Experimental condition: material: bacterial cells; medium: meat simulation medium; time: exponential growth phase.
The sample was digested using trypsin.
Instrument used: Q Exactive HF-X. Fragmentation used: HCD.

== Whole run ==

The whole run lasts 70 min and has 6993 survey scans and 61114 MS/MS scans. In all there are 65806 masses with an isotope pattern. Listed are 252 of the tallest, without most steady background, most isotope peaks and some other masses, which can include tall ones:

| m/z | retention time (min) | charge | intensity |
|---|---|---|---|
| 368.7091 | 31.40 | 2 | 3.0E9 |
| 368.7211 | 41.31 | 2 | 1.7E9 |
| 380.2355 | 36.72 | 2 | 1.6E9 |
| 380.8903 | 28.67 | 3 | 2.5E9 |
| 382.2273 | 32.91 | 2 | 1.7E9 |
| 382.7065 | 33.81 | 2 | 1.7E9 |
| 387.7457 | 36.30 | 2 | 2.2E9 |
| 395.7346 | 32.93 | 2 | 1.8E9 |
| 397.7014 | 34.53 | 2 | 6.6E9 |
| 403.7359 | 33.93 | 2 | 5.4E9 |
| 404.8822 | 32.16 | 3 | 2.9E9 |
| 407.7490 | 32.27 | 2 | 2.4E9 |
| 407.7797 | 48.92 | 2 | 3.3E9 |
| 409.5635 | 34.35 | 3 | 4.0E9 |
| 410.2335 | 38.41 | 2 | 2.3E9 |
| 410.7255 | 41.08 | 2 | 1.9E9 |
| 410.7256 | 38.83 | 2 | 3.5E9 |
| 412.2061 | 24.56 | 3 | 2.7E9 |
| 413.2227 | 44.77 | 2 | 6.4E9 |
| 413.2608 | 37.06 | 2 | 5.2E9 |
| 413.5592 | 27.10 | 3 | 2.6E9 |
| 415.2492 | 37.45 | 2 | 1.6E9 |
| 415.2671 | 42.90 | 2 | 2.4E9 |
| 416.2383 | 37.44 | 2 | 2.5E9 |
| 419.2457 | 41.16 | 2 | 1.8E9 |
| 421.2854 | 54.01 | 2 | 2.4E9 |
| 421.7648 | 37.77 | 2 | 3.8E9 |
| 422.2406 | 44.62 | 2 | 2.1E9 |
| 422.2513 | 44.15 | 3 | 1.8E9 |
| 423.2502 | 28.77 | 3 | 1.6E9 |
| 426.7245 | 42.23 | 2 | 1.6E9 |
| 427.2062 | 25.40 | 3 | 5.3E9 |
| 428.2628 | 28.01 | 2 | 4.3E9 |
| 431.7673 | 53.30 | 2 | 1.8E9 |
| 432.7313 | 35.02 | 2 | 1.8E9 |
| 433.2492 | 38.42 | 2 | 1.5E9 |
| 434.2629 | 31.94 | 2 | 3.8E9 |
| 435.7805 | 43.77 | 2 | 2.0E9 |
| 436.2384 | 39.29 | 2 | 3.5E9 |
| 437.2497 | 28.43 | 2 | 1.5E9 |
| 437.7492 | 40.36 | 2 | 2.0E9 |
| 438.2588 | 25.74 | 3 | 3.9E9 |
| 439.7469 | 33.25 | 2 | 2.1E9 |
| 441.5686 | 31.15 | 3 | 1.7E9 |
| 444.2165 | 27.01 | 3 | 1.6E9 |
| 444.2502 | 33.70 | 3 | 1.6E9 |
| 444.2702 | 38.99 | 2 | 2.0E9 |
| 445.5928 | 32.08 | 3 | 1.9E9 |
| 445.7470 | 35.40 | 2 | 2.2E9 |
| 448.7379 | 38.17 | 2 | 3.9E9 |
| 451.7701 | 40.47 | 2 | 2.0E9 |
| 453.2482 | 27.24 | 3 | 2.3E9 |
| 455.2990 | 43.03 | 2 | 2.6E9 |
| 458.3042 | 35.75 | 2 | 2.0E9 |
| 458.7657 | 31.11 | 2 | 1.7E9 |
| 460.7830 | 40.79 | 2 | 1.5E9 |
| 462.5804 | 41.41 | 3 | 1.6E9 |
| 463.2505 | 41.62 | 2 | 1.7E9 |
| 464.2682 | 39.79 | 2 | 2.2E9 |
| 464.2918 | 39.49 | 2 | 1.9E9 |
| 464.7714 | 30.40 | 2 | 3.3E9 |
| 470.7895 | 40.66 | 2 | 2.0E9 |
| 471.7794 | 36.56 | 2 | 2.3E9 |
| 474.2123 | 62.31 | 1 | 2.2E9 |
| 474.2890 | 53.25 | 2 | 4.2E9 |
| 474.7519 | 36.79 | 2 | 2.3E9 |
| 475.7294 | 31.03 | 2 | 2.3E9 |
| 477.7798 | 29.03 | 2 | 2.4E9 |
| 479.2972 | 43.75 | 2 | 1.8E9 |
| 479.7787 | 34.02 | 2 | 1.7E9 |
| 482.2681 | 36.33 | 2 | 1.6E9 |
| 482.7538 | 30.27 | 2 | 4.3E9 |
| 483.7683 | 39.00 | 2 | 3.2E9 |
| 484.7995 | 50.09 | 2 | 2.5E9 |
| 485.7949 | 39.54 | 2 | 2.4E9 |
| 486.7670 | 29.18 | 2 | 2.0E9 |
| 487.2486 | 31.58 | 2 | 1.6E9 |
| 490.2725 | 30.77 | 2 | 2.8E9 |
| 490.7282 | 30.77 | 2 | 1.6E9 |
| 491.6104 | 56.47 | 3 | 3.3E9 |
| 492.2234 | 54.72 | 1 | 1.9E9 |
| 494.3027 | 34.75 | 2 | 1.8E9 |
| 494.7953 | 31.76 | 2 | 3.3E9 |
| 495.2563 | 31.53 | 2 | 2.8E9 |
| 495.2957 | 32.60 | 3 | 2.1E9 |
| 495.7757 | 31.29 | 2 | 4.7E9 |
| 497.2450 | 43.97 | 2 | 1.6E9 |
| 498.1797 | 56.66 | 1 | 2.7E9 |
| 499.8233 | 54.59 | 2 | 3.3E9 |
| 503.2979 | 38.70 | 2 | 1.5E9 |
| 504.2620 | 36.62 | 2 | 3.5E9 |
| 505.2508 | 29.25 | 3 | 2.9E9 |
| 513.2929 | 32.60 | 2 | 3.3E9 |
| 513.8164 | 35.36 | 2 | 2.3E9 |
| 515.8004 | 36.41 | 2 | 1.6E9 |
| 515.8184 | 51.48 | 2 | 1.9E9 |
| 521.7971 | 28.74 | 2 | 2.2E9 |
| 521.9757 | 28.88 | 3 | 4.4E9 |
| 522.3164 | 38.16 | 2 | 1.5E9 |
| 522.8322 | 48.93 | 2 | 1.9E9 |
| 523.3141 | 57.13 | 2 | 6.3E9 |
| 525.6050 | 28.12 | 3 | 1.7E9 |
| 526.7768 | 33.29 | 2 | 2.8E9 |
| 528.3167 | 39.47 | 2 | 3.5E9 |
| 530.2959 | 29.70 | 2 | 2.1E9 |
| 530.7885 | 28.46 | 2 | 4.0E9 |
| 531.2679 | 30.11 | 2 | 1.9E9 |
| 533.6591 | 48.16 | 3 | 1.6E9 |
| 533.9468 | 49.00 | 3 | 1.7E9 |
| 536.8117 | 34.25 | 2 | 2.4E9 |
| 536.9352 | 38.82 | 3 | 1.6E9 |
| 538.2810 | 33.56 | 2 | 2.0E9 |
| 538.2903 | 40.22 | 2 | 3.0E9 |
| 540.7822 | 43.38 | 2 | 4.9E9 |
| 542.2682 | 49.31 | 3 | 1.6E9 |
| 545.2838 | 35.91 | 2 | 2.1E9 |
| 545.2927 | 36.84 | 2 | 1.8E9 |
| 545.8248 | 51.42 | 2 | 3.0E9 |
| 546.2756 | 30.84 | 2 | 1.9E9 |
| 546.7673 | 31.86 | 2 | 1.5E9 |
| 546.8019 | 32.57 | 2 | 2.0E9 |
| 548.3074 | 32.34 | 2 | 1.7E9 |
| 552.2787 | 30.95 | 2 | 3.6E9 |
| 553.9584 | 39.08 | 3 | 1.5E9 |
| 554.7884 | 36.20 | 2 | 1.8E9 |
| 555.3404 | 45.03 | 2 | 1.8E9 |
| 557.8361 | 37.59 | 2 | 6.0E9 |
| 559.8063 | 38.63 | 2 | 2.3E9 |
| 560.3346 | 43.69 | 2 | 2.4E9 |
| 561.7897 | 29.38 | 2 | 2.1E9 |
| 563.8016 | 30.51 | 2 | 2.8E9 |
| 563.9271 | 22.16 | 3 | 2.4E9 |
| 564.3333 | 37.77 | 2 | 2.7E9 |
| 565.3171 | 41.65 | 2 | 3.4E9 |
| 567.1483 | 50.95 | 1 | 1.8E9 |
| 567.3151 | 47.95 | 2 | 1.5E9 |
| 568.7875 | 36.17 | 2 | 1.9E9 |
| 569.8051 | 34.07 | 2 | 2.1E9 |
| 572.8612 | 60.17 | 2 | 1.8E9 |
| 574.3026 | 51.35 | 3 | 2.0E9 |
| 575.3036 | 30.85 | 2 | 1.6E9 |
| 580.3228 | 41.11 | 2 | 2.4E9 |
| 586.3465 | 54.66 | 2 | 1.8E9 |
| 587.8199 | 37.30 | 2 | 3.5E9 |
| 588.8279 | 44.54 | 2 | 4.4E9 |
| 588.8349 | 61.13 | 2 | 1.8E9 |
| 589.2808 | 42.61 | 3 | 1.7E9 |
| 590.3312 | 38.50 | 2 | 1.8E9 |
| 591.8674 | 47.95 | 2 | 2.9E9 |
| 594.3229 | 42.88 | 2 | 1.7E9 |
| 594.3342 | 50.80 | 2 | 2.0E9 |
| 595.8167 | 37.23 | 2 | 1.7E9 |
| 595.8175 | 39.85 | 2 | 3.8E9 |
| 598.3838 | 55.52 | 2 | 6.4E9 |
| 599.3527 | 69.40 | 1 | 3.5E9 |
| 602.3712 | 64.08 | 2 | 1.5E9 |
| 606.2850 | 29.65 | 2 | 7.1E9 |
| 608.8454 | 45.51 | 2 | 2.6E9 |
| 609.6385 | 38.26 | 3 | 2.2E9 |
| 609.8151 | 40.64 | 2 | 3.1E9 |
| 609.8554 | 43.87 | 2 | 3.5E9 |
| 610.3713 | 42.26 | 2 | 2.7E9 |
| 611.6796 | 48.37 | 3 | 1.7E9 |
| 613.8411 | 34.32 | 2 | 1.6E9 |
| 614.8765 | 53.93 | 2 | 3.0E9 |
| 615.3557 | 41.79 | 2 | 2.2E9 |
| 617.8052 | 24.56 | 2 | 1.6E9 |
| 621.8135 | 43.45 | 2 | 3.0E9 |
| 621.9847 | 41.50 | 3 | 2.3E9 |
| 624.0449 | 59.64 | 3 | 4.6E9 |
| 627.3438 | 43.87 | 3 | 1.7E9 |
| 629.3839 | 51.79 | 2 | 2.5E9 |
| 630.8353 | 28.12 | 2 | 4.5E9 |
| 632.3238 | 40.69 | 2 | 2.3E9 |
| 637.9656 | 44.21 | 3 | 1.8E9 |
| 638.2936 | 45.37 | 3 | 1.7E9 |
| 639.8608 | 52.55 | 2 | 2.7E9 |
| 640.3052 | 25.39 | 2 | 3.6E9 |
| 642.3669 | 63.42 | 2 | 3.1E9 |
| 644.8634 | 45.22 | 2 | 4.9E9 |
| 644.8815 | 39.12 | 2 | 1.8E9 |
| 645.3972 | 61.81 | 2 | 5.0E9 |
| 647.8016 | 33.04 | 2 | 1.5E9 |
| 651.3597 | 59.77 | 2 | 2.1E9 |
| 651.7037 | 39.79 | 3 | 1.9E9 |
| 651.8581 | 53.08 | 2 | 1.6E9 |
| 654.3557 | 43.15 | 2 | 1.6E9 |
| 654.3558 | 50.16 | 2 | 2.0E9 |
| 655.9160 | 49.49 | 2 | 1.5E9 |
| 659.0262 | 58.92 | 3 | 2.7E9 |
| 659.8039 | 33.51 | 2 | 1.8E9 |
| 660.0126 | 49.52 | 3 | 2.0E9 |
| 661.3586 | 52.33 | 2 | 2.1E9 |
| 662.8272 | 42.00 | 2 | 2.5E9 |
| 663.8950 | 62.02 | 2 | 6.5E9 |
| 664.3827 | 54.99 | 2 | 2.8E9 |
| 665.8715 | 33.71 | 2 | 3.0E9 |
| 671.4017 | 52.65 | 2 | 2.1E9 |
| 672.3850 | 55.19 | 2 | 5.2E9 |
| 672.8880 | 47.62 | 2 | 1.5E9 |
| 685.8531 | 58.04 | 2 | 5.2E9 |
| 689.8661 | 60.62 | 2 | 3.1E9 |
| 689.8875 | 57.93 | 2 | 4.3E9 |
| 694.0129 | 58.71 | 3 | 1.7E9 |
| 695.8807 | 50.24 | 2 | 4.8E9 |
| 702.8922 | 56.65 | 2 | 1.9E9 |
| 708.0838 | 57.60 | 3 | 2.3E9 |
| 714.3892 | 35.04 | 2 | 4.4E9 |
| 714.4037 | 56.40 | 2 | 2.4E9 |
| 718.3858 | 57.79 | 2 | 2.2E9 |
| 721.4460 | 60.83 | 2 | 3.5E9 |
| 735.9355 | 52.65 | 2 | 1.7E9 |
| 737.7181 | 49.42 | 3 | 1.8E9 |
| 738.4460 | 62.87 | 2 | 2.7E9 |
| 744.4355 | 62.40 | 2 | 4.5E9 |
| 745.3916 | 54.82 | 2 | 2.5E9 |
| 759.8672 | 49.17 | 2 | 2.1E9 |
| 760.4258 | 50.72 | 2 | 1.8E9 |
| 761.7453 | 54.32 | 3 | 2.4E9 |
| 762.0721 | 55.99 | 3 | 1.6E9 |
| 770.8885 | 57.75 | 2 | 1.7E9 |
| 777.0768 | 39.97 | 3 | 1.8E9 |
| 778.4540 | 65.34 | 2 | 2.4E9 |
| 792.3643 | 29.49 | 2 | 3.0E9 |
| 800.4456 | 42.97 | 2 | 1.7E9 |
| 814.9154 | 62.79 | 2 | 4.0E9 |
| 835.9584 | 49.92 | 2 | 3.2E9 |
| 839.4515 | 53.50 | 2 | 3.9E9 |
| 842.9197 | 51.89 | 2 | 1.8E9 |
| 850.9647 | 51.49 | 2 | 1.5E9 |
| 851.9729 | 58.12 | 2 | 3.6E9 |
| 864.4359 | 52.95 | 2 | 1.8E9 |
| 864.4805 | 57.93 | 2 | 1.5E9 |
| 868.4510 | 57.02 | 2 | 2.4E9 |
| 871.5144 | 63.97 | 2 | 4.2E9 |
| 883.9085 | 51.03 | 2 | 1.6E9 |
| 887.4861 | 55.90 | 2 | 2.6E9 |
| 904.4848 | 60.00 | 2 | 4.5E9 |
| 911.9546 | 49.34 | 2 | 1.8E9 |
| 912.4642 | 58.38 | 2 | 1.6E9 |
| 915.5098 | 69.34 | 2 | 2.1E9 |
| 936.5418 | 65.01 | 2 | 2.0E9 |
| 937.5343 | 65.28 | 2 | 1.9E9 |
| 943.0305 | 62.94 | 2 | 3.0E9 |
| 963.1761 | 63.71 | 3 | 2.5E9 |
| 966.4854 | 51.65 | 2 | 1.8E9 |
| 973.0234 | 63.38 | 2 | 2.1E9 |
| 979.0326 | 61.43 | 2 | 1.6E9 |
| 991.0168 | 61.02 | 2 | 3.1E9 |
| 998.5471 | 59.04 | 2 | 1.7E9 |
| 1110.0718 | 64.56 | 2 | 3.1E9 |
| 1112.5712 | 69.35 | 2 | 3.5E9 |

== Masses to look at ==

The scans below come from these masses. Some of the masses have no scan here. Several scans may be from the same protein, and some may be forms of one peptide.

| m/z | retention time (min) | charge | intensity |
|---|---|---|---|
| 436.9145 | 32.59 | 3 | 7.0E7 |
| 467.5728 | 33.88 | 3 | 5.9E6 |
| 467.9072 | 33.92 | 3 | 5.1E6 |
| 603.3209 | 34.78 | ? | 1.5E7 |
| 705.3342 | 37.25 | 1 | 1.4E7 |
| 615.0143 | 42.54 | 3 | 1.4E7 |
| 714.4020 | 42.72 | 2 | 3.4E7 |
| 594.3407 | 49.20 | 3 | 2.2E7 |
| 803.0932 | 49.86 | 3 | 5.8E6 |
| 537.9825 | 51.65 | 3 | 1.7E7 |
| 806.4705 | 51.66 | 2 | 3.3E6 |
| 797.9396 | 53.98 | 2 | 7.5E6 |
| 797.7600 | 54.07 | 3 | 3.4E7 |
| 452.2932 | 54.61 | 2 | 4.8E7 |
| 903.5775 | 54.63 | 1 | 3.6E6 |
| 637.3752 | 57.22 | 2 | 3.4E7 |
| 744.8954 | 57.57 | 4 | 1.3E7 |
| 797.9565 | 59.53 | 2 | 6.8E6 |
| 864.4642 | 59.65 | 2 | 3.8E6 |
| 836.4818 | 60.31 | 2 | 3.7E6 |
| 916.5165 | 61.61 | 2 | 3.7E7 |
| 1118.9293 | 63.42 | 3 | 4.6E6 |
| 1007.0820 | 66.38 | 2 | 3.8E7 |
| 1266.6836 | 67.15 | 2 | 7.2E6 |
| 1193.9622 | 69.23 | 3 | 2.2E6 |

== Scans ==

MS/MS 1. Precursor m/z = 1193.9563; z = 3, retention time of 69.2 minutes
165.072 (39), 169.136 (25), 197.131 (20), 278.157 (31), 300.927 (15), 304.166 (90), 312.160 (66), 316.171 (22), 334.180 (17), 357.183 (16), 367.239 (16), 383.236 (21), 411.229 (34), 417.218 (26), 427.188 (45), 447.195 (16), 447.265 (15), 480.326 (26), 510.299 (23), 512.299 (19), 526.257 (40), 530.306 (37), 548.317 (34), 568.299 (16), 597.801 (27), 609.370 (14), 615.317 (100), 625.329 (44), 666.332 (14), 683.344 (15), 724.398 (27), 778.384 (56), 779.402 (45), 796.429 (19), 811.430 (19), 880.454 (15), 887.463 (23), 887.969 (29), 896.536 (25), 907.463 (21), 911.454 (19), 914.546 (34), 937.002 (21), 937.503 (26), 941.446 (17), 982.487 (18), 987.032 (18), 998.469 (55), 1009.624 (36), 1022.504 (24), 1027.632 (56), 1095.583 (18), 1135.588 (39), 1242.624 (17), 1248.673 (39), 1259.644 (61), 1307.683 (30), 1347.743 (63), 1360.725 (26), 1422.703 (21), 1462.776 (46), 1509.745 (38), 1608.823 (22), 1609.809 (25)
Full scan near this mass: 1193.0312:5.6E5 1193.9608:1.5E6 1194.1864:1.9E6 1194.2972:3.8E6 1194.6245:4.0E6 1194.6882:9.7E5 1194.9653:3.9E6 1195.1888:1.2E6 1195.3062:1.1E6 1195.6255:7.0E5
Fragment assignments:
304.166 y2
615.317 y5
778.384 y6
941.446 y7
998.469 y8
597.801 y10(2+)
1307.683 y11
1422.703 y12
1509.745 y13
1608.823 y14
666.332 b6
907.463 b8
1022.504 b9
1135.588 b10
568.299 b10(2+)
1248.673 b11
1347.743 b12
1462.776 b13
887.463 b16(2+)
937.002 b17(2+)
197.131 b2-H2O
312.160 internal-VDP
357.183 internal-IQD
367.239 internal-LPVG
411.229 internal-VDPV
417.218 internal-PVGY
427.188 internal-DPVD
510.299 internal-PVDVV
609.370 internal-PVDVVV
887.969 b16(2+)+i
937.503 b17(2+)+i
Candidate: LTHQDAIQDLLVDPVDVVVSDLPVGYYPVDER (0.90)

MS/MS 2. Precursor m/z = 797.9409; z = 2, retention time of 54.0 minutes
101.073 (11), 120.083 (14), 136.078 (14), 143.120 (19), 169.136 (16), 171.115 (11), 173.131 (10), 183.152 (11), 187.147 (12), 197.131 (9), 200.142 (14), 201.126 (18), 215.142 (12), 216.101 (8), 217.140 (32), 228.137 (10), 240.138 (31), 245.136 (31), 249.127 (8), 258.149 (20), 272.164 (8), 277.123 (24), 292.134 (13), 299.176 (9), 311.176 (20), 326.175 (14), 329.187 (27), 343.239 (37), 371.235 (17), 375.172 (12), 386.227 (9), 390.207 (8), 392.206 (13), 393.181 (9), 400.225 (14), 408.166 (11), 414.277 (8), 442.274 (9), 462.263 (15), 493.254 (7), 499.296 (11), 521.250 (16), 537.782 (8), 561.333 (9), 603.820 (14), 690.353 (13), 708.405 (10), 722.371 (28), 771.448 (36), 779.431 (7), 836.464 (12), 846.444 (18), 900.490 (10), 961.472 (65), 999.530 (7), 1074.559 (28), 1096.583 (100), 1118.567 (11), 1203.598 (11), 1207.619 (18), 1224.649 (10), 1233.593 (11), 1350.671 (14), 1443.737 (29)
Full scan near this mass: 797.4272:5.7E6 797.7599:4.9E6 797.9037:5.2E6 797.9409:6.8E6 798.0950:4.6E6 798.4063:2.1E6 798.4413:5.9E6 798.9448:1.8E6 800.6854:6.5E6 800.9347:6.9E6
Fragment assignments:
462.263 y4
561.333 y5
708.405 y6
836.464 y8
999.530 y9
1096.583 y10
1224.649 y11
201.126 b2
258.149 b3
371.235 b4
499.296 b5
1207.619 y11-NH3
603.820 y11-H2O(2+)
240.138 b3-H2O
173.131 a2
343.239 a4
272.164 internal-TGI
292.134 internal-YGA
299.176 internal-GIQ
400.225 internal-TGIQ
101.073 Q immonium
120.083 F immonium
136.078 Y immonium
Candidate: VTGIQPYGAFVSLDK (0.99)

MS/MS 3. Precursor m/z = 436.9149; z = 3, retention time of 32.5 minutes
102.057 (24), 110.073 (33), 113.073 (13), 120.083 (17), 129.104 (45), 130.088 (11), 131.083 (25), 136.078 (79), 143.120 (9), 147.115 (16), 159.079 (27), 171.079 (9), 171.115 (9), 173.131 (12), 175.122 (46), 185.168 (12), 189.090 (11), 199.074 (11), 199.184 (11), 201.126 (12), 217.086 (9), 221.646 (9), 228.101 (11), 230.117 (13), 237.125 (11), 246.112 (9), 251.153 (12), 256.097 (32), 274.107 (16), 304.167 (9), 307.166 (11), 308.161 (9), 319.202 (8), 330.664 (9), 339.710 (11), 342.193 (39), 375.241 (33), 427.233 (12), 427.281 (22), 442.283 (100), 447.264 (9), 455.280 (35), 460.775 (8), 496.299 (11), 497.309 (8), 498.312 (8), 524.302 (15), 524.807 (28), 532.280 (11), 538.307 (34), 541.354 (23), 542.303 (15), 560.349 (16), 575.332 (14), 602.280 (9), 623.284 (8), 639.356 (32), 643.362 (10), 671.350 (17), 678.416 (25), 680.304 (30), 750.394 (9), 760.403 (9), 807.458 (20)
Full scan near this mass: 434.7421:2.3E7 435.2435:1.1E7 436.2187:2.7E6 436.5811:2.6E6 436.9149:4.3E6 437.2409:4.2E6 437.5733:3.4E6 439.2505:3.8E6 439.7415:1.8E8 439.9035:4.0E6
Fragment assignments: -
Candidate: unknown

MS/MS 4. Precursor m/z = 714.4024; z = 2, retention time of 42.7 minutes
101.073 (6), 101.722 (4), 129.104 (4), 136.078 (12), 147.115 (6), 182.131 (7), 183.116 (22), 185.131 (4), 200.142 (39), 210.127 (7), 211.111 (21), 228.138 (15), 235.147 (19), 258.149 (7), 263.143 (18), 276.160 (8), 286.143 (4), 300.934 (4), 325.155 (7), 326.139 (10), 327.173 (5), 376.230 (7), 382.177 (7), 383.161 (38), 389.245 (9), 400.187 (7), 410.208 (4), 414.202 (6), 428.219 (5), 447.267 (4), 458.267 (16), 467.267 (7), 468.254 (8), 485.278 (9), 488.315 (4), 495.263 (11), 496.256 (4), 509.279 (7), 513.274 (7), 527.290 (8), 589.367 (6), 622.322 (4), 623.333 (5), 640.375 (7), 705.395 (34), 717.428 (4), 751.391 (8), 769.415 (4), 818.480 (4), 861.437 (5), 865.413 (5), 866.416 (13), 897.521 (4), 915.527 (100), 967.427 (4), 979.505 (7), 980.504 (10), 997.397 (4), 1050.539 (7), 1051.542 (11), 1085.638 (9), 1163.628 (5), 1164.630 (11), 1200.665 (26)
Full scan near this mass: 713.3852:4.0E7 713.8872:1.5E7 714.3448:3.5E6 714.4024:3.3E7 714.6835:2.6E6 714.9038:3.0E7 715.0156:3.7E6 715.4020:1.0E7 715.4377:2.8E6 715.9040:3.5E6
Fragment assignments:
147.115 y1
276.160 y2
389.245 y3
488.315 y4
589.367 y5
717.428 y6
818.480 y7
915.527 y8
458.267 y8(2+)
1085.638 y10
1200.665 y11
228.138 b2
400.187 b4
513.274 b5
129.104 y1-H2O
258.149 y2-H2O
897.521 y8-H2O
210.127 b2-H2O
211.111 b2-NH3
325.155 b3-H2O
326.139 b3-NH3
382.177 b4-H2O
383.161 b4-NH3
495.263 b5-H2O
101.073 a1
200.142 a2
485.278 a5
705.395 parent-H2O(2+)
286.143 internal-DGL
327.173 internal-PTQ
428.219 internal-PTQT
527.290 internal-PTQTV
640.375 internal-PTQTVI
Candidate: QVDGLPTQTVIEK (0.99)
Probable co-eluting peptide: YVLAIDQGTTSTR, 2+, precursor 712.88. Ions: b2 263.143, b3 376.230, b4 447.267, y6 622.322, y8 865.413

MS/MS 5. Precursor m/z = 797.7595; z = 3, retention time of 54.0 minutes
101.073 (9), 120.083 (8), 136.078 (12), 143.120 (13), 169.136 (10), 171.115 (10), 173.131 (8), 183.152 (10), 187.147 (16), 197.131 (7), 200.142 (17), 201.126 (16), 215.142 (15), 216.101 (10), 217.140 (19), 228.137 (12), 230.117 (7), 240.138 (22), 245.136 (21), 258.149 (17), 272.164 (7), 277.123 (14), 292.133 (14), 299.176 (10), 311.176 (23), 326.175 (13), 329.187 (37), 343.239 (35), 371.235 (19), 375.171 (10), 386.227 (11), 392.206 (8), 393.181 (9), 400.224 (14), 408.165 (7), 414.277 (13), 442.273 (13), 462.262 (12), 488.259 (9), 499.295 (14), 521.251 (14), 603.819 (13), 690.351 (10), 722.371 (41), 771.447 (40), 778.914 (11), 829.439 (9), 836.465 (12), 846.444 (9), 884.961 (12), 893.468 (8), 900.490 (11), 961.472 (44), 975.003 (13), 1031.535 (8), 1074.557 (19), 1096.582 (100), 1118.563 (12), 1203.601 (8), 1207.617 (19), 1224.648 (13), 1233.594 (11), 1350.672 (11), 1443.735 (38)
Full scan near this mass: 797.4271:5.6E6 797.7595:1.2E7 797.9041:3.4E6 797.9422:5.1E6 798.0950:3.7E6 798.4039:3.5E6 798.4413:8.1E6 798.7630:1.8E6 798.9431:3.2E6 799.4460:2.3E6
Fragment assignments:
771.447 y6
386.227 y6(2+)
900.490 y7
1031.535 y8
1118.563 y9
1233.594 y10
1443.735 y12
722.371 y12(2+)
778.914 y13(2+)
829.439 y14(2+)
893.468 y15(2+)
975.003 y16(2+)
215.142 b2
329.187 b3
442.273 b4
200.142 y3-NH3(2+)
884.961 y15-NH3(2+)
197.131 b2-H2O
311.176 b3-H2O
187.147 a2
414.277 a4
326.175 internal-PID
375.171 internal-YQT-H2O
393.181 internal-YQT
101.073 Q immonium
136.078 Y immonium
Candidate: LTNLYQTLPIDSMEPEEIRK with an M+1 precursor (0.99)

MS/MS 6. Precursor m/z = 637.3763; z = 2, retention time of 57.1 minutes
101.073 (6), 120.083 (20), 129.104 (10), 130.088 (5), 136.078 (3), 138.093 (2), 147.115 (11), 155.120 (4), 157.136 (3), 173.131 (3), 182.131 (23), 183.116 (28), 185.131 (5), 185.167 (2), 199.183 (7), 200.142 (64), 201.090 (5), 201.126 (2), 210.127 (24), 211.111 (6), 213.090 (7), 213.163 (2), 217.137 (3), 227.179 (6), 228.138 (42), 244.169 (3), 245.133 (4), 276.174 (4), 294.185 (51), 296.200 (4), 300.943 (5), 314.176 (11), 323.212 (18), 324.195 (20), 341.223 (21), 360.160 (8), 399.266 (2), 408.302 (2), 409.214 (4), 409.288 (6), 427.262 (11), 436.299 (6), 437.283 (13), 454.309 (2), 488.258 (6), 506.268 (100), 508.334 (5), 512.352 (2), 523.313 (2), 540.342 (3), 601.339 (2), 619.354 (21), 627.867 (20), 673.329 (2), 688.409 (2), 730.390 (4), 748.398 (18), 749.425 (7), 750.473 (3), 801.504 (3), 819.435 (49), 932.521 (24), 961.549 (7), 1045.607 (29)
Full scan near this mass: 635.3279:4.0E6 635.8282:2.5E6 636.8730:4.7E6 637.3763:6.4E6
Fragment assignments:
147.115 y1
294.185 y2
409.214 y3
506.268 y4
619.354 y5
748.398 y6
819.435 y7
932.521 y8
1045.607 y9
228.138 b2
341.223 b3
454.309 b4
129.104 y1-H2O
130.088 y1-NH3
276.174 y2-H2O
488.258 y4-H2O
601.339 y5-H2O
730.390 y6-H2O
210.127 b2-H2O
211.111 b2-NH3
323.212 b3-H2O
324.195 b3-NH3
436.299 b4-H2O
437.283 b4-NH3
961.549 b9-H2O
101.073 a1
200.142 a2
627.867 parent-H2O(2+)
157.136 internal-LA-CO
185.131 internal-LA
185.167 internal-VL-CO
199.183 internal-LL-CO
201.090 internal-AE
213.090 internal-PD
213.163 internal-VL
227.179 internal-LL
314.176 internal-LAE
360.160 internal-PDF
427.262 internal-LLAE
120.083 F immonium
Candidate: QVLLAEIPDFK with an M+1 precursor (0.99)

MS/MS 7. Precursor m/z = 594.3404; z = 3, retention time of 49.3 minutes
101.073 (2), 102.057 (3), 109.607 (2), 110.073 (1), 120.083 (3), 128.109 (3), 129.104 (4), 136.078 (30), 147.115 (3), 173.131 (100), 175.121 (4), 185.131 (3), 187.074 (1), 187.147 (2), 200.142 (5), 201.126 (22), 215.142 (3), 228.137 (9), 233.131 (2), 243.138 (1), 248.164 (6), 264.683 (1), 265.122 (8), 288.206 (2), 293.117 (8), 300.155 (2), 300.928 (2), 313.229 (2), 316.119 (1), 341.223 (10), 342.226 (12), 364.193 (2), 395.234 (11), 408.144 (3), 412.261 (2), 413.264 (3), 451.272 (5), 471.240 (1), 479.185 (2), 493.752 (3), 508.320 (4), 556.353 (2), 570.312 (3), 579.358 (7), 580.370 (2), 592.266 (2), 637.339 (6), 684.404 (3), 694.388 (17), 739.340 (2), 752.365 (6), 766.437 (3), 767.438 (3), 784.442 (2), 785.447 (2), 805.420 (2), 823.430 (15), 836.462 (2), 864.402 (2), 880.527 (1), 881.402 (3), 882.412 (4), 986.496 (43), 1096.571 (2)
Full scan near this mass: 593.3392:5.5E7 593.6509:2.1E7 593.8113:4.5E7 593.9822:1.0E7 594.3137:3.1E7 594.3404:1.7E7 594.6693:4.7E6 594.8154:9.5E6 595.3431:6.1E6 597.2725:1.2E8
Fragment assignments:
147.115 y1
836.462 y8
556.353 b6
129.104 y1-H2O
694.388 b14-H2O(2+)
101.073 Q immonium
120.083 F immonium
136.078 Y immonium
Candidate: GKVTGIQPYGAFVSLDK with an M+1 precursor (0.55)

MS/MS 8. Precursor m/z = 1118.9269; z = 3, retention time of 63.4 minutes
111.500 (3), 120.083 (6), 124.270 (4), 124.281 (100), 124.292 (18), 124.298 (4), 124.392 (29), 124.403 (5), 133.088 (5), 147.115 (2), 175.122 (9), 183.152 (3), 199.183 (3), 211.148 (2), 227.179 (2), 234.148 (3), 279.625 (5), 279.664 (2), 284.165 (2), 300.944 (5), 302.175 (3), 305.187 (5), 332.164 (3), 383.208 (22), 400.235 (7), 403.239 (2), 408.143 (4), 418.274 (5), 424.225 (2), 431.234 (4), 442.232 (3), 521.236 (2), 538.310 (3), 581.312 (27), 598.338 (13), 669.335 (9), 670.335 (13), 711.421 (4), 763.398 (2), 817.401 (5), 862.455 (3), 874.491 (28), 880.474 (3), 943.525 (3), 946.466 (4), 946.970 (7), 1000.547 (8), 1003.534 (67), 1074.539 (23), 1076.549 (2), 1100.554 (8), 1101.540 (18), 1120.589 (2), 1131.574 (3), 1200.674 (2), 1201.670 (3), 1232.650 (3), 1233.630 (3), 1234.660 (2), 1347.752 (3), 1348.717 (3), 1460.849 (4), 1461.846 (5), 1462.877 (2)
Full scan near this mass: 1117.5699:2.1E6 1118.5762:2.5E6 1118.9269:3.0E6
Fragment assignments: -
Candidate: unassigned

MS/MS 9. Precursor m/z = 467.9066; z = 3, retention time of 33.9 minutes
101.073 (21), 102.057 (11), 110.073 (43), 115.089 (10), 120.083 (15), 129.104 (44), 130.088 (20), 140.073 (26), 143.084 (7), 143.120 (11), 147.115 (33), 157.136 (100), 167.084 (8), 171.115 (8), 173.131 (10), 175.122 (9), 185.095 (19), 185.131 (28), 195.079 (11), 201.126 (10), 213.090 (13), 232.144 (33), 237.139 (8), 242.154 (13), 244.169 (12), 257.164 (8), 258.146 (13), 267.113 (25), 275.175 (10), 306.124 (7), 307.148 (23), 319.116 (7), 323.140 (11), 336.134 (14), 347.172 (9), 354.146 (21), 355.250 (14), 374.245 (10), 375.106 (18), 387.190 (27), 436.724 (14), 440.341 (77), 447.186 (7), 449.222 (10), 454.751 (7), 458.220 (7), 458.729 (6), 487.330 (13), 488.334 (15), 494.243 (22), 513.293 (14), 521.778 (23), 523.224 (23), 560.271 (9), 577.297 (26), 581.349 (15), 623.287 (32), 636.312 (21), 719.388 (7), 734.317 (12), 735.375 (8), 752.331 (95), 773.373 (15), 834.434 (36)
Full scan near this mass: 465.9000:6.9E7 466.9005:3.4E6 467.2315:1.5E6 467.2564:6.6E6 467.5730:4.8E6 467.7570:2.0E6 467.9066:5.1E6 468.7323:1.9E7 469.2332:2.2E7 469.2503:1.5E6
Fragment assignments:
147.115 y1
307.148 y2
523.224 y4
636.312 y5
773.373 y6
387.190 y6(2+)
436.724 y7(2+)
521.778 y9(2+)
129.104 y1-H2O
130.088 y1-NH3
577.297 y10-NH3(2+)
213.090 b2-H2O
102.057 a1
101.073 Q immonium
110.073 H immonium
Candidate: ETQGLVHISEC[+57.0215]K with an M+1 precursor (0.99)

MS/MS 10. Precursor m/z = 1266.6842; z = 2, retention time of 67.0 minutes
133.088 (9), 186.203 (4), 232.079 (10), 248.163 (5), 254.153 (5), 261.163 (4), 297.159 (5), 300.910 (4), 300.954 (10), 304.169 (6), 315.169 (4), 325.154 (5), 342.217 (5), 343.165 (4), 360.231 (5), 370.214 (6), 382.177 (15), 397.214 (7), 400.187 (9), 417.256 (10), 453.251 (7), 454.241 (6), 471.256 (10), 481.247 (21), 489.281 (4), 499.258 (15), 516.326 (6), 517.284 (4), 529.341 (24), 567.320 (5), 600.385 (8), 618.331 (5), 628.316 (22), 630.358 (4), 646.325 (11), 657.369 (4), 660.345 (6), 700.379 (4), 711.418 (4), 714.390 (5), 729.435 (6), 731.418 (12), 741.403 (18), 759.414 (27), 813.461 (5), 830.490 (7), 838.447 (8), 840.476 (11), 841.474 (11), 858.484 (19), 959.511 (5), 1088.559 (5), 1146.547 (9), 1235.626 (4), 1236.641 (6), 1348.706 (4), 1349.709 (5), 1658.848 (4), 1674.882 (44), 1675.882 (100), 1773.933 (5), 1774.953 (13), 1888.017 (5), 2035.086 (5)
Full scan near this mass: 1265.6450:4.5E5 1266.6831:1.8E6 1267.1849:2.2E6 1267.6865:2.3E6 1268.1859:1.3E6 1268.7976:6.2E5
Fragment assignments:
248.163 y2
529.341 y5
600.385 y6
959.511 y9
1088.559 y10
1235.626 y11
1348.706 y12
1773.933 y16
343.165 b4
400.187 b5
499.258 b6
646.325 b7
759.414 b8
858.484 b9
1674.882 b16
711.418 y7-H2O
325.154 b4-H2O
382.177 b5-H2O
481.247 b6-H2O
628.316 b7-H2O
741.403 b8-H2O
840.476 b9-H2O
315.169 a4
618.331 a7
731.418 a8
830.490 a9
261.163 internal-FL
304.169 internal-GVF
360.231 internal-VFL
417.256 internal-GVFL
841.474 b9-H2O+i
1349.709 y12+i
Candidate: EGGVGVFLVPTQLFETEEAPALTK (0.99)

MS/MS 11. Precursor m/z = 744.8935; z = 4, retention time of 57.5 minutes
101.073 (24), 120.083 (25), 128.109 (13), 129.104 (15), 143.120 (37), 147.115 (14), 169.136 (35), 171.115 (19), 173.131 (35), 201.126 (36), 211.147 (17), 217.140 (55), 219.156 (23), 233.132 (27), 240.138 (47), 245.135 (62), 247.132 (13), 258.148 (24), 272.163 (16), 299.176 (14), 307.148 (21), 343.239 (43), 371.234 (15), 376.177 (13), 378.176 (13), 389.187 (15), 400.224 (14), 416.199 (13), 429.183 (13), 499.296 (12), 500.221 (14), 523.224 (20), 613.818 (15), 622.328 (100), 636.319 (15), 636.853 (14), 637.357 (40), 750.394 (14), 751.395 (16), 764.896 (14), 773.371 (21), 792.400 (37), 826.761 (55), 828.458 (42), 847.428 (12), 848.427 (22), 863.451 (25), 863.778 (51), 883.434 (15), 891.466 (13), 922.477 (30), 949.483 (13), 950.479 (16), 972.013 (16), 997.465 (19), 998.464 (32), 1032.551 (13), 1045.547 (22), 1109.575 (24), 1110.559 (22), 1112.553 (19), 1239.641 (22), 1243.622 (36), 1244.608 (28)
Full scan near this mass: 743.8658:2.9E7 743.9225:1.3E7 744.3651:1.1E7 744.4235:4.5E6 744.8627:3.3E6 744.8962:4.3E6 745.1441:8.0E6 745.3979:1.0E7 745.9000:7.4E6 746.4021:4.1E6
Relative to scan 2, the neutral mass is about 1381.68 Da heavier. Recurring here: that scan's b2, b3, b4 and b5.
Fragment assignments:
147.115 y1
307.148 y2
523.224 y4
773.371 y6
922.477 y16(2+)
972.013 y17(2+)
1045.547 y18(2+)
1109.575 y20(2+)
1239.641 y22(2+)
826.761 y22(3+)
201.126 b2
258.148 b3
371.234 b4
499.296 b5
129.104 y1-H2O
240.138 b3-H2O
173.131 a2
343.239 a4
272.163 internal-TGI
299.176 internal-GIQ
389.187 internal-QPY
400.224 internal-TGIQ
101.073 Q immonium
120.083 F immonium
Candidate: VTGIQPYGAFVSLDKETQGLVHISEC[+57.0215]K (0.99)

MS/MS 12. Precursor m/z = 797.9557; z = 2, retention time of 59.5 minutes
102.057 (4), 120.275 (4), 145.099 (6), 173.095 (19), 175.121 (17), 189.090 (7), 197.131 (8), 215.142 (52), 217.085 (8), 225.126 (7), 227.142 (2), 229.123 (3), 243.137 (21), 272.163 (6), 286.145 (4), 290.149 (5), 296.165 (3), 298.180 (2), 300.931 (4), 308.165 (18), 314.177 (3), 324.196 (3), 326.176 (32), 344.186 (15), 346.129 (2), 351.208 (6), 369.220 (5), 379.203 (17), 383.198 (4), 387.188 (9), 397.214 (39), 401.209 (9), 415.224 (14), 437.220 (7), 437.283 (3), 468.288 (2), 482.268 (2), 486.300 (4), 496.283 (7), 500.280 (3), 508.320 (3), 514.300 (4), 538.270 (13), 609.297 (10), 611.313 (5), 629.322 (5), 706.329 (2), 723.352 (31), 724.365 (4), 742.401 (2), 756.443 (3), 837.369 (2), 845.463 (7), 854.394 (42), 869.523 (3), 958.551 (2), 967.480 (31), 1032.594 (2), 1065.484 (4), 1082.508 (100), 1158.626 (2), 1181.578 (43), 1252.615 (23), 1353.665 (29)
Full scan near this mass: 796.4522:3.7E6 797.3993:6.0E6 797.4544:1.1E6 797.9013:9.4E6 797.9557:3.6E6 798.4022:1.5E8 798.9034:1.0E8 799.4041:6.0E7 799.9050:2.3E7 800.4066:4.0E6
Fragment assignments:
845.463 y7
958.551 y8
1158.626 y10
324.196 b3
437.283 b4
508.320 b5
227.142 y2-NH3
102.057 E immonium
Candidate: [-17.0265]-QVLLAEIPDFKNPK (0.65)
Probable co-eluting peptide: SEEDTYLFFTTLK, 2+, precursor 797.40. Ions: b2 217.085, b3 346.129, y6 756.443, y7 869.523, y8 1032.594

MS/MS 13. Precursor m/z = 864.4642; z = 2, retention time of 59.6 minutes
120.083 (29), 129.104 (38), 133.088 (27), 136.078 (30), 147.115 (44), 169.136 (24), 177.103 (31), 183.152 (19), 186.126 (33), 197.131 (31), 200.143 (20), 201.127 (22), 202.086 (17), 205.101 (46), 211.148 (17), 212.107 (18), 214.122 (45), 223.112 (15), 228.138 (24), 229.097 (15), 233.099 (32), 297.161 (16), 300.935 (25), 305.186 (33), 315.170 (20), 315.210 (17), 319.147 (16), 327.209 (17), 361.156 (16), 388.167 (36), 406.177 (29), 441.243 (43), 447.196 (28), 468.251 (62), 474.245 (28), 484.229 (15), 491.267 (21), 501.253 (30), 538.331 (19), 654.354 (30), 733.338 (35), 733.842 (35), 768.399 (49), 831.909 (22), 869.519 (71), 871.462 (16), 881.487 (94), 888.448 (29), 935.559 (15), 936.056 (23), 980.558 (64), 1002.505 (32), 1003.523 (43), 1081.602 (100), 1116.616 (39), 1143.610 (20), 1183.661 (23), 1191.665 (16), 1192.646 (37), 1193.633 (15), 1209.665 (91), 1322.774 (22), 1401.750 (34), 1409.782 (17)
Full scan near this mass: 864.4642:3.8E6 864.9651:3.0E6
Fragment assignments:
147.115 y1
305.186 y3
468.251 y4
654.354 y6
768.399 y7
881.487 y8
441.243 y8(2+)
980.558 y9
1081.602 y10
1209.665 y11
1409.782 y13
205.101 b2
319.147 b3
406.177 b4
129.104 y1-H2O
1191.665 y11-H2O
1192.646 y11-NH3
388.167 b4-H2O
501.253 b5-H2O
177.103 a2
200.143 internal-LN-CO
201.127 internal-SL
202.086 internal-NS
228.138 internal-LN
297.161 internal-NSL-H2O
315.170 internal-NSL
327.209 internal-VLN
120.083 F immonium
136.078 Y immonium
Candidate: GFNSLQTVLNSVYGTK (0.99)

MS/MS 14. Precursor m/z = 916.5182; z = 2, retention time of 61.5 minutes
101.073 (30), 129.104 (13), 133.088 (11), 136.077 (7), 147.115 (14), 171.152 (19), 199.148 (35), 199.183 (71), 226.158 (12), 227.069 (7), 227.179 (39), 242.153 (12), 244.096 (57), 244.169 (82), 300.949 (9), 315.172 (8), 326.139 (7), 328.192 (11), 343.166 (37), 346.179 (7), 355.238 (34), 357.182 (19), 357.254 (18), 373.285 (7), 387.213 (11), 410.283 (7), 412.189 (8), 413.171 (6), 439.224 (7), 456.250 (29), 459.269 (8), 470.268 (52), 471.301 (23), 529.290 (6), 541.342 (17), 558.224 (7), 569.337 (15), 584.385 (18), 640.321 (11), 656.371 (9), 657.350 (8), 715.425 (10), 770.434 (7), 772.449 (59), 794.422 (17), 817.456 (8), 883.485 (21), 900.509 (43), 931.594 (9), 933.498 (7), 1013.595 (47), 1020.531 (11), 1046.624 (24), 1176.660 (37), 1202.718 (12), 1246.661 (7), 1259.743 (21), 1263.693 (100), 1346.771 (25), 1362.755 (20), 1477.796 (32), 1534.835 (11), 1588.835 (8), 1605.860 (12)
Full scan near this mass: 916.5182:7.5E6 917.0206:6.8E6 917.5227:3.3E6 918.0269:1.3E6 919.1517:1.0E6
Fragment assignments:
147.115 y1
244.169 y2
357.254 y3
471.301 y4
584.385 y5
715.425 y6
772.449 y7
900.509 y8
1013.595 y9
1176.660 y10
1263.693 y11
1362.755 y12
1477.796 y13
1605.860 y14
227.179 b2
355.238 b3
470.268 b4
569.337 b5
656.371 b6
129.104 y1-H2O
226.158 y2-H2O
883.485 y8-NH3
1246.661 y11-NH3
794.422 y14-H2O(2+)
199.183 a2
541.342 a5
242.153 internal-IQ
244.096 internal-QD
343.166 internal-QDV
357.182 internal-IQD
456.250 internal-IQDV
101.073 Q immonium
136.077 Y immonium
Candidate: LIQDVSYLQGMLNLPK (0.99)

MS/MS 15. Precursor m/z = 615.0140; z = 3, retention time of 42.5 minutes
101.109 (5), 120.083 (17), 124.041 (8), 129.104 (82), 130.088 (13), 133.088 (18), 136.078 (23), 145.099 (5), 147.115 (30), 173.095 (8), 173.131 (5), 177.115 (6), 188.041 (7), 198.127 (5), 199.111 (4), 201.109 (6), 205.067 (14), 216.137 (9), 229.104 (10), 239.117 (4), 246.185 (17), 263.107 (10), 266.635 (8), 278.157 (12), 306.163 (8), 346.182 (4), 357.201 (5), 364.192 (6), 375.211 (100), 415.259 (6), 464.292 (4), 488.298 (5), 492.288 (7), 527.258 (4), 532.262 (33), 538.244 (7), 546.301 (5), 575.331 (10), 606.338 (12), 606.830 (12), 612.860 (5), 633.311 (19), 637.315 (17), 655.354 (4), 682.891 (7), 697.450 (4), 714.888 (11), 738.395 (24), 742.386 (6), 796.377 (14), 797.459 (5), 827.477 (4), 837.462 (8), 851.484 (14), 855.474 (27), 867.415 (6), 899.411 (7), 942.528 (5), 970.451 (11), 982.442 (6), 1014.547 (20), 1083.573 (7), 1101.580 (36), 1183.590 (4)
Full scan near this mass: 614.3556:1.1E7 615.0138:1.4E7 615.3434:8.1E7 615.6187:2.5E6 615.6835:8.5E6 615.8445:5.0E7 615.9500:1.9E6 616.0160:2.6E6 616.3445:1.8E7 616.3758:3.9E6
Fragment assignments: -
Candidate: no peptide assigned

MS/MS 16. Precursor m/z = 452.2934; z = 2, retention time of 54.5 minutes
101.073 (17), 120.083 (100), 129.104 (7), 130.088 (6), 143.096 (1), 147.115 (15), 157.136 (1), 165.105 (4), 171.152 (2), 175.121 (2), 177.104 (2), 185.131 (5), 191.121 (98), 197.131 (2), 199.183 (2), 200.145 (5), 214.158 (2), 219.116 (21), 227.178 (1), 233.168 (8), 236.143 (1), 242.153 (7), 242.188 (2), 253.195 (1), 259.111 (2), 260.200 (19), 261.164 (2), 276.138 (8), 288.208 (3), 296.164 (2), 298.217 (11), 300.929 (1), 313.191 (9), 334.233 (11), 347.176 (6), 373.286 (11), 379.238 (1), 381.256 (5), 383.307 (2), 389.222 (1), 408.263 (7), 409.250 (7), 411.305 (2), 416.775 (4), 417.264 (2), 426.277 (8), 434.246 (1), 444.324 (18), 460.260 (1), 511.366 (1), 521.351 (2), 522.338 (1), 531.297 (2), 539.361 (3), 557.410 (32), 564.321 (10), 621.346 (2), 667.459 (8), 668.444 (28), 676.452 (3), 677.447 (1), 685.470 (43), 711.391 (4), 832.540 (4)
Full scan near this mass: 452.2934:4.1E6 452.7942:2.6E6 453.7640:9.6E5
Fragment assignments:
147.115 y1
260.200 y2
373.286 y3
444.324 y4
557.410 y5
685.470 y6
832.540 y7
416.775 y7(2+)
219.116 b2
347.176 b3
460.260 b4
531.297 b5
129.104 y1-H2O
130.088 y1-NH3
242.188 y2-H2O
668.444 y6-NH3
408.263 y7-NH3(2+)
191.121 a2
157.136 internal-LA-CO
185.131 internal-LA
199.183 internal-LL-CO
214.158 internal-QL-CO
227.178 internal-LL
242.153 internal-QL
276.138 internal-FQ
298.217 internal-LAL
313.191 internal-QLA
389.222 internal-FQL
411.305 internal-LALL
426.277 internal-QLAL
101.073 Q immonium
120.083 F immonium
Candidate: AFQLALLK (0.99)

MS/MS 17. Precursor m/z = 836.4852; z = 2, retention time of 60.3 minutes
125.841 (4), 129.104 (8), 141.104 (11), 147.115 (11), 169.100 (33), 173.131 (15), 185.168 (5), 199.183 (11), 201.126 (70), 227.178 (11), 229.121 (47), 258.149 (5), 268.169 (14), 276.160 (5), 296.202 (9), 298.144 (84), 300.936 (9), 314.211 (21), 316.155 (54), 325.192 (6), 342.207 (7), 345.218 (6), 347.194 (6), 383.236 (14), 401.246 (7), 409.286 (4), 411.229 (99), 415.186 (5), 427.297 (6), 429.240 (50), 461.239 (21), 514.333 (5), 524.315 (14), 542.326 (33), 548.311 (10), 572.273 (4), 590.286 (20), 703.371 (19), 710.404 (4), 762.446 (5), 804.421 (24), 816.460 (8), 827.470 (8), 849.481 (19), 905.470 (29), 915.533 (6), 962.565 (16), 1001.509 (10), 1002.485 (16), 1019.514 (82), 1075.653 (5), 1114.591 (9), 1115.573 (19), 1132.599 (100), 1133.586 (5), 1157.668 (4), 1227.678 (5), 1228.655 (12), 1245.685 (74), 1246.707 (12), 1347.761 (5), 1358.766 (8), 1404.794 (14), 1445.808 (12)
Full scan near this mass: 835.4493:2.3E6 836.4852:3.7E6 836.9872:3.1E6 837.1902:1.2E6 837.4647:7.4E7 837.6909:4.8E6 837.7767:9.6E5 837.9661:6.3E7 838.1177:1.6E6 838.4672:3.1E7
Fragment assignments:
147.115 y1
548.311 y5
762.446 y7
849.481 y8
962.565 y9
1075.653 y10
1246.707 y12
1347.761 y13
1404.794 y14
169.100 b2
268.169 b3
325.192 b4
129.104 y1-H2O
141.104 a2
827.470 parent-H2O(2+)
Candidate: PAVGTGNLLSTISNSLK (0.90)

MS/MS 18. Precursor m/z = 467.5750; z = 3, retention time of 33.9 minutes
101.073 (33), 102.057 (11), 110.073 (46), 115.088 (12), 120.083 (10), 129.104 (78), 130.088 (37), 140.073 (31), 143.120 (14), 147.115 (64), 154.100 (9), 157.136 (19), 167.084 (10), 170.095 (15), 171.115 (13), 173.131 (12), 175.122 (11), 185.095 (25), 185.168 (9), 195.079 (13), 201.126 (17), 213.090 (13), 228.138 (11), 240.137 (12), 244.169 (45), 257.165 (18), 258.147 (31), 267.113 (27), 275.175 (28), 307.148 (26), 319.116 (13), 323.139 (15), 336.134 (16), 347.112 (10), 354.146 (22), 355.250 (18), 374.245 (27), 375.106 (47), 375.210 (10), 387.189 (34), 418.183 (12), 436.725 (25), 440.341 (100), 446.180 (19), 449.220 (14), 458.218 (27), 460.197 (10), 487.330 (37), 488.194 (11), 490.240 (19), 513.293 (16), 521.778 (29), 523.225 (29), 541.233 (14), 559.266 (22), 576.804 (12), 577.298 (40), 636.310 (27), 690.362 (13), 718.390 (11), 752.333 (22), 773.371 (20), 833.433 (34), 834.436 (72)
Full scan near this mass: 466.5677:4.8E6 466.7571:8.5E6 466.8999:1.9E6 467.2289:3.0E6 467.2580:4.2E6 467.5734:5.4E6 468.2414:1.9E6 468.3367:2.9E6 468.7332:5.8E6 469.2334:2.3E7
Relative to scan 11, this peptide measures about 1575.84 Da lighter. Recurring here: scan 11's y1, y2, y4 and y6.
Fragment assignments:
147.115 y1
307.148 y2
523.225 y4
636.310 y5
773.371 y6
387.189 y6(2+)
436.725 y7(2+)
521.778 y9(2+)
129.104 y1-H2O
130.088 y1-NH3
418.183 y3-H2O
576.804 y10-H2O(2+)
577.298 y10-NH3(2+)
213.090 b2-H2O
102.057 a1
101.073 Q immonium
110.073 H immonium
Candidate: ETQGLVHISEC[+57.0215]K (0.99)

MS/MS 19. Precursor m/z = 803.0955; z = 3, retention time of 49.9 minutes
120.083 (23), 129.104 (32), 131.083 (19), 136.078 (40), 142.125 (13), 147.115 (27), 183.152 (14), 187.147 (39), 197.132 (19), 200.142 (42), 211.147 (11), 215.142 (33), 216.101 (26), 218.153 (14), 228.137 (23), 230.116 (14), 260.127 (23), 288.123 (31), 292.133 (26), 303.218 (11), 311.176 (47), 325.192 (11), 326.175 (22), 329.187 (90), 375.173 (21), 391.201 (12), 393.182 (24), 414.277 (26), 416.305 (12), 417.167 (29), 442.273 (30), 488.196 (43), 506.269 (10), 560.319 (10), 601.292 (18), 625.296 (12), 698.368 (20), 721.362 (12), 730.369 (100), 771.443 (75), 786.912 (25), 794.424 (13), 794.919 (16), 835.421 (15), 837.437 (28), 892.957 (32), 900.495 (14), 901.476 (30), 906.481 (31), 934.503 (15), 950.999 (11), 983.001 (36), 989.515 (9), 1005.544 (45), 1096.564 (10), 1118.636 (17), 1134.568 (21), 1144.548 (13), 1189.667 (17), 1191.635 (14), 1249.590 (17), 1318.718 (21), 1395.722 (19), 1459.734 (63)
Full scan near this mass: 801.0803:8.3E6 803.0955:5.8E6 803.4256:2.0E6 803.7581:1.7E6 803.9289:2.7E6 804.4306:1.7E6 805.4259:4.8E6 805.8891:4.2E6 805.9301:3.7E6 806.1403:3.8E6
Fragment assignments:
147.115 y1
303.218 y2
416.305 y3
771.443 y6
900.495 y7
1134.568 y9
1249.590 y10
625.296 y10(2+)
1459.734 y12
730.369 y12(2+)
786.912 y13(2+)
837.437 y14(2+)
901.476 y15(2+)
983.001 y16(2+)
1096.564 y18(2+)
215.142 b2
329.187 b3
442.273 b4
129.104 y1-H2O
200.142 y3-NH3(2+)
698.368 y12-CH4SO(2+)
721.362 y12-H2O(2+)
892.957 y15-NH3(2+)
950.999 y16-CH4SO(2+)
197.132 b2-H2O
311.176 b3-H2O
187.147 a2
414.277 a4
183.152 internal-LP-CO
211.147 internal-LP
216.101 internal-TN
228.137 internal-NL
230.116 internal-QT
292.133 internal-YQ
326.175 internal-PID
375.173 internal-YQT-H2O
391.201 internal-NLY
393.182 internal-YQT
506.269 internal-LYQT
136.078 Y immonium
Candidate: LTNLYQTLPIDSM[+15.9949]EPEEIRK with an M+1 precursor (0.99)

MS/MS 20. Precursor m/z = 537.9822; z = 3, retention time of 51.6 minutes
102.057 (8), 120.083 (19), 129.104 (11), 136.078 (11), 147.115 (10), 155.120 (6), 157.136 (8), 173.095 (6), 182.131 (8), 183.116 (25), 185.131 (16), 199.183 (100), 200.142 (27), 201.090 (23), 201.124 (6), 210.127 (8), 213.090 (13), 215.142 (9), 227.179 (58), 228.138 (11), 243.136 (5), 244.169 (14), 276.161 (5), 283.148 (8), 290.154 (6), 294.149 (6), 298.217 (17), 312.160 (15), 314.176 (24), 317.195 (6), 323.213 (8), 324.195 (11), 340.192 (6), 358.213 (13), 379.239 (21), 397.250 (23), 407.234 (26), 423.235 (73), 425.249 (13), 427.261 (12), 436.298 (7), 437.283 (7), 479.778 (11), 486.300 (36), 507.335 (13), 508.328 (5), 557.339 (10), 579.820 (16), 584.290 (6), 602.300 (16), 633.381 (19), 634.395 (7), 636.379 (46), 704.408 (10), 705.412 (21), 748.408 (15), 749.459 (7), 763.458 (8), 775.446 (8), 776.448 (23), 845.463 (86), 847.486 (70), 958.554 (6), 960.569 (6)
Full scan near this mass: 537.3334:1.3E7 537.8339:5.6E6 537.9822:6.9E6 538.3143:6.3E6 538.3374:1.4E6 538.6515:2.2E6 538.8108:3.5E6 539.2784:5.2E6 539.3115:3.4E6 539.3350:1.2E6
Fragment assignments:
147.115 y1
244.169 y2
358.213 y3
633.381 y5
317.195 y5(2+)
748.408 y6
845.463 y7
423.235 y7(2+)
958.554 y8
479.778 y8(2+)
579.820 y10(2+)
228.138 b2
129.104 y1-H2O
210.127 b2-H2O
323.213 b3-H2O
324.195 b3-NH3
436.298 b4-H2O
437.283 b4-NH3
507.335 b5-H2O
636.379 b6-H2O
749.459 b7-H2O
200.142 a2
157.136 internal-LA-CO
173.095 internal-AE-CO
185.131 internal-LA
201.090 internal-AE
213.090 internal-PD
215.142 internal-EI-CO
243.136 internal-EI
314.176 internal-LAE
340.192 internal-EIP
427.261 internal-LLAE
602.300 internal-PDFKN
102.057 E immonium
120.083 F immonium
Candidate: QVLLAEIPDFKNPK (0.99)
Probable co-eluting peptide: LLAAFAPIEK, 2+, precursor 536.83. Ions: b2 227.179, y2 276.161, b3 298.217, y4 486.300, y5 557.339, y6 704.408, y7 775.446

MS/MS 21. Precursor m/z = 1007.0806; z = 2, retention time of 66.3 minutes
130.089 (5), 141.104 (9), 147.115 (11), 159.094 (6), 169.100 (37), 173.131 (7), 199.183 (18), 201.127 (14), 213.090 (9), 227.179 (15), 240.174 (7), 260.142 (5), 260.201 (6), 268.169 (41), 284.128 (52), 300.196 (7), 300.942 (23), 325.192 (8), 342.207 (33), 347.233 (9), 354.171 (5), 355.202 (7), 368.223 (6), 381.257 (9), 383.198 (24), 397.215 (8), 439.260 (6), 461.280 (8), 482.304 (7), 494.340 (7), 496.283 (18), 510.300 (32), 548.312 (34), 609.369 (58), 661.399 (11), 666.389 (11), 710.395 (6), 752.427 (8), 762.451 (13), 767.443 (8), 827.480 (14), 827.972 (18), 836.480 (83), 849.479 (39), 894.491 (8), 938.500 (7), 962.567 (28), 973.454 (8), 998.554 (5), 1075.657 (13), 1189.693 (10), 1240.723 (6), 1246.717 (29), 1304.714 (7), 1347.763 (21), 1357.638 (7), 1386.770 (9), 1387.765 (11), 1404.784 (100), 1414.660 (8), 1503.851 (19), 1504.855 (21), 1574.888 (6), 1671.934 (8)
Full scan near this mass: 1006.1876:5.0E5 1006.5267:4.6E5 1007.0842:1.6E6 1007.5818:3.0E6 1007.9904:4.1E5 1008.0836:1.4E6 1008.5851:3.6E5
Compared with scan 17, this peptide measures about 341.19 Da heavier. Shared peaks include scan 17's y5, y7, y8, y9, y10, y12, y13 and y14. Moved by the same mass: that scan's b2 to 510.300 (b5 here), b3 to 609.369 (b6 here), b4 to 666.389 (b7 here).
Fragment assignments:
147.115 y1
260.201 y2
347.233 y3
461.280 y4
548.312 y5
661.399 y6
762.451 y7
849.479 y8
962.567 y9
1075.657 y10
1189.693 y11
1246.717 y12
1347.763 y13
1404.784 y14
1503.851 y15
752.427 y15(2+)
1574.888 y16
1671.934 y17
836.480 y17(2+)
227.179 b2
342.207 b3
439.260 b4
510.300 b5
609.369 b6
666.389 b7
767.443 b8
938.500 b10
130.089 y1-NH3
1386.770 y14-H2O
1387.765 y14-NH3
827.480 y17-H2O(2+)
827.972 y17-NH3(2+)
199.183 a2
482.304 a5
998.554 parent-NH3(2+)
141.104 internal-PA-CO
169.100 internal-PA
173.131 internal-LS-CO
201.127 internal-LS
213.090 internal-DP
268.169 internal-PAV
284.128 internal-DPA
325.192 internal-PAVG
383.198 internal-DPAV
397.215 internal-LDPA
1504.855 y15+i
Candidate: LLDPAVGTGNLLSTISNSLK (0.99)

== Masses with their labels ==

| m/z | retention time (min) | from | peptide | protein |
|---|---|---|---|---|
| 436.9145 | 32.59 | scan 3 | no label | - |
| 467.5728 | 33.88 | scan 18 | ETQGLVHISEC[+57.0215]K | RNA-binding protein (A0A2R8A268) |
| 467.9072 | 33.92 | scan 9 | ETQGLVHISEC[+57.0215]K with an M+1 precursor | RNA-binding protein (A0A2R8A268) |
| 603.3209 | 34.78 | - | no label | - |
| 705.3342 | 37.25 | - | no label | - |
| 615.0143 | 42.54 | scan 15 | no label | - |
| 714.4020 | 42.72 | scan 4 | QVDGLPTQTVIEK | Class I SAM-dependent methyltransferase (A0AAW8RC00) |
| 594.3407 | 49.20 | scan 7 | GKVTGIQPYGAFVSLDK with an M+1 precursor (uncertain) | RNA-binding protein (A0A2R8A268), if the peptide is right |
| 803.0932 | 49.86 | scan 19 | LTNLYQTLPIDSM[+15.9949]EPEEIRK with an M+1 precursor | Class I SAM-dependent methyltransferase (A0AAW8RC00) |
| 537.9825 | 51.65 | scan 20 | QVLLAEIPDFKNPK | Class I SAM-dependent methyltransferase (A0AAW8RC00) |
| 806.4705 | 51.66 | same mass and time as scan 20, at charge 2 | QVLLAEIPDFKNPK | Class I SAM-dependent methyltransferase (A0AAW8RC00) |
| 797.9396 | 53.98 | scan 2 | VTGIQPYGAFVSLDK | RNA-binding protein (A0A2R8A268) |
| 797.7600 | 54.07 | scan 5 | LTNLYQTLPIDSMEPEEIRK with an M+1 precursor | Class I SAM-dependent methyltransferase (A0AAW8RC00) |
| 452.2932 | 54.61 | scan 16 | AFQLALLK | Class I SAM-dependent methyltransferase (A0AAW8RC00) |
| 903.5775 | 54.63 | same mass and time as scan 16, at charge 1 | AFQLALLK | Class I SAM-dependent methyltransferase (A0AAW8RC00) |
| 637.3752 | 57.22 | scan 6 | QVLLAEIPDFK with an M+1 precursor | Class I SAM-dependent methyltransferase (A0AAW8RC00) |
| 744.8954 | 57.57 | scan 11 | VTGIQPYGAFVSLDKETQGLVHISEC[+57.0215]K | RNA-binding protein (A0A2R8A268) |
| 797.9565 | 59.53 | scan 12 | [-17.0265]-QVLLAEIPDFKNPK (uncertain) | Class I SAM-dependent methyltransferase (A0AAW8RC00), if the peptide is right |
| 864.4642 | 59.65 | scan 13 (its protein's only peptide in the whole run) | GFNSLQTVLNSVYGTK | Ribonuclease BN (A0A7Z8G6X6) (rests on one peptide) |
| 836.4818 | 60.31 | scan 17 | PAVGTGNLLSTISNSLK | Class I SAM-dependent methyltransferase (A0AAW8RC00) |
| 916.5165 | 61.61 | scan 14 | LIQDVSYLQGMLNLPK | Class I SAM-dependent methyltransferase (A0AAW8RC00) |
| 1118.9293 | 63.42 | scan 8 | no label | - |
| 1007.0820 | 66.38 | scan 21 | LLDPAVGTGNLLSTISNSLK | Class I SAM-dependent methyltransferase (A0AAW8RC00) |
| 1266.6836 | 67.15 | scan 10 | EGGVGVFLVPTQLFETEEAPALTK | Class I SAM-dependent methyltransferase (A0AAW8RC00) |
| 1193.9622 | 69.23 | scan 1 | LTHQDAIQDLLVDPVDVVVSDLPVGYYPVDER | Class I SAM-dependent methyltransferase (A0AAW8RC00) |

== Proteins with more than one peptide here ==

- Scans 1, 4, 5, 6, 10, 14, 16, 17, 19, 20 and 21: 10 peptides of Class I SAM-dependent methyltransferase (MX635_05005, A0AAW8RC00). These scans cover residues 47-87, 126-145, 179-210, 239-278 and 305-318 of its 335 residues. Scan 12 may belong here too.
- Scans 2, 9, 11 and 18: 3 peptides of RNA-binding protein (CKN69_05275, A0A2R8A268). These scans cover residues 13-39 of its 125 residues. Scan 7 may belong here too.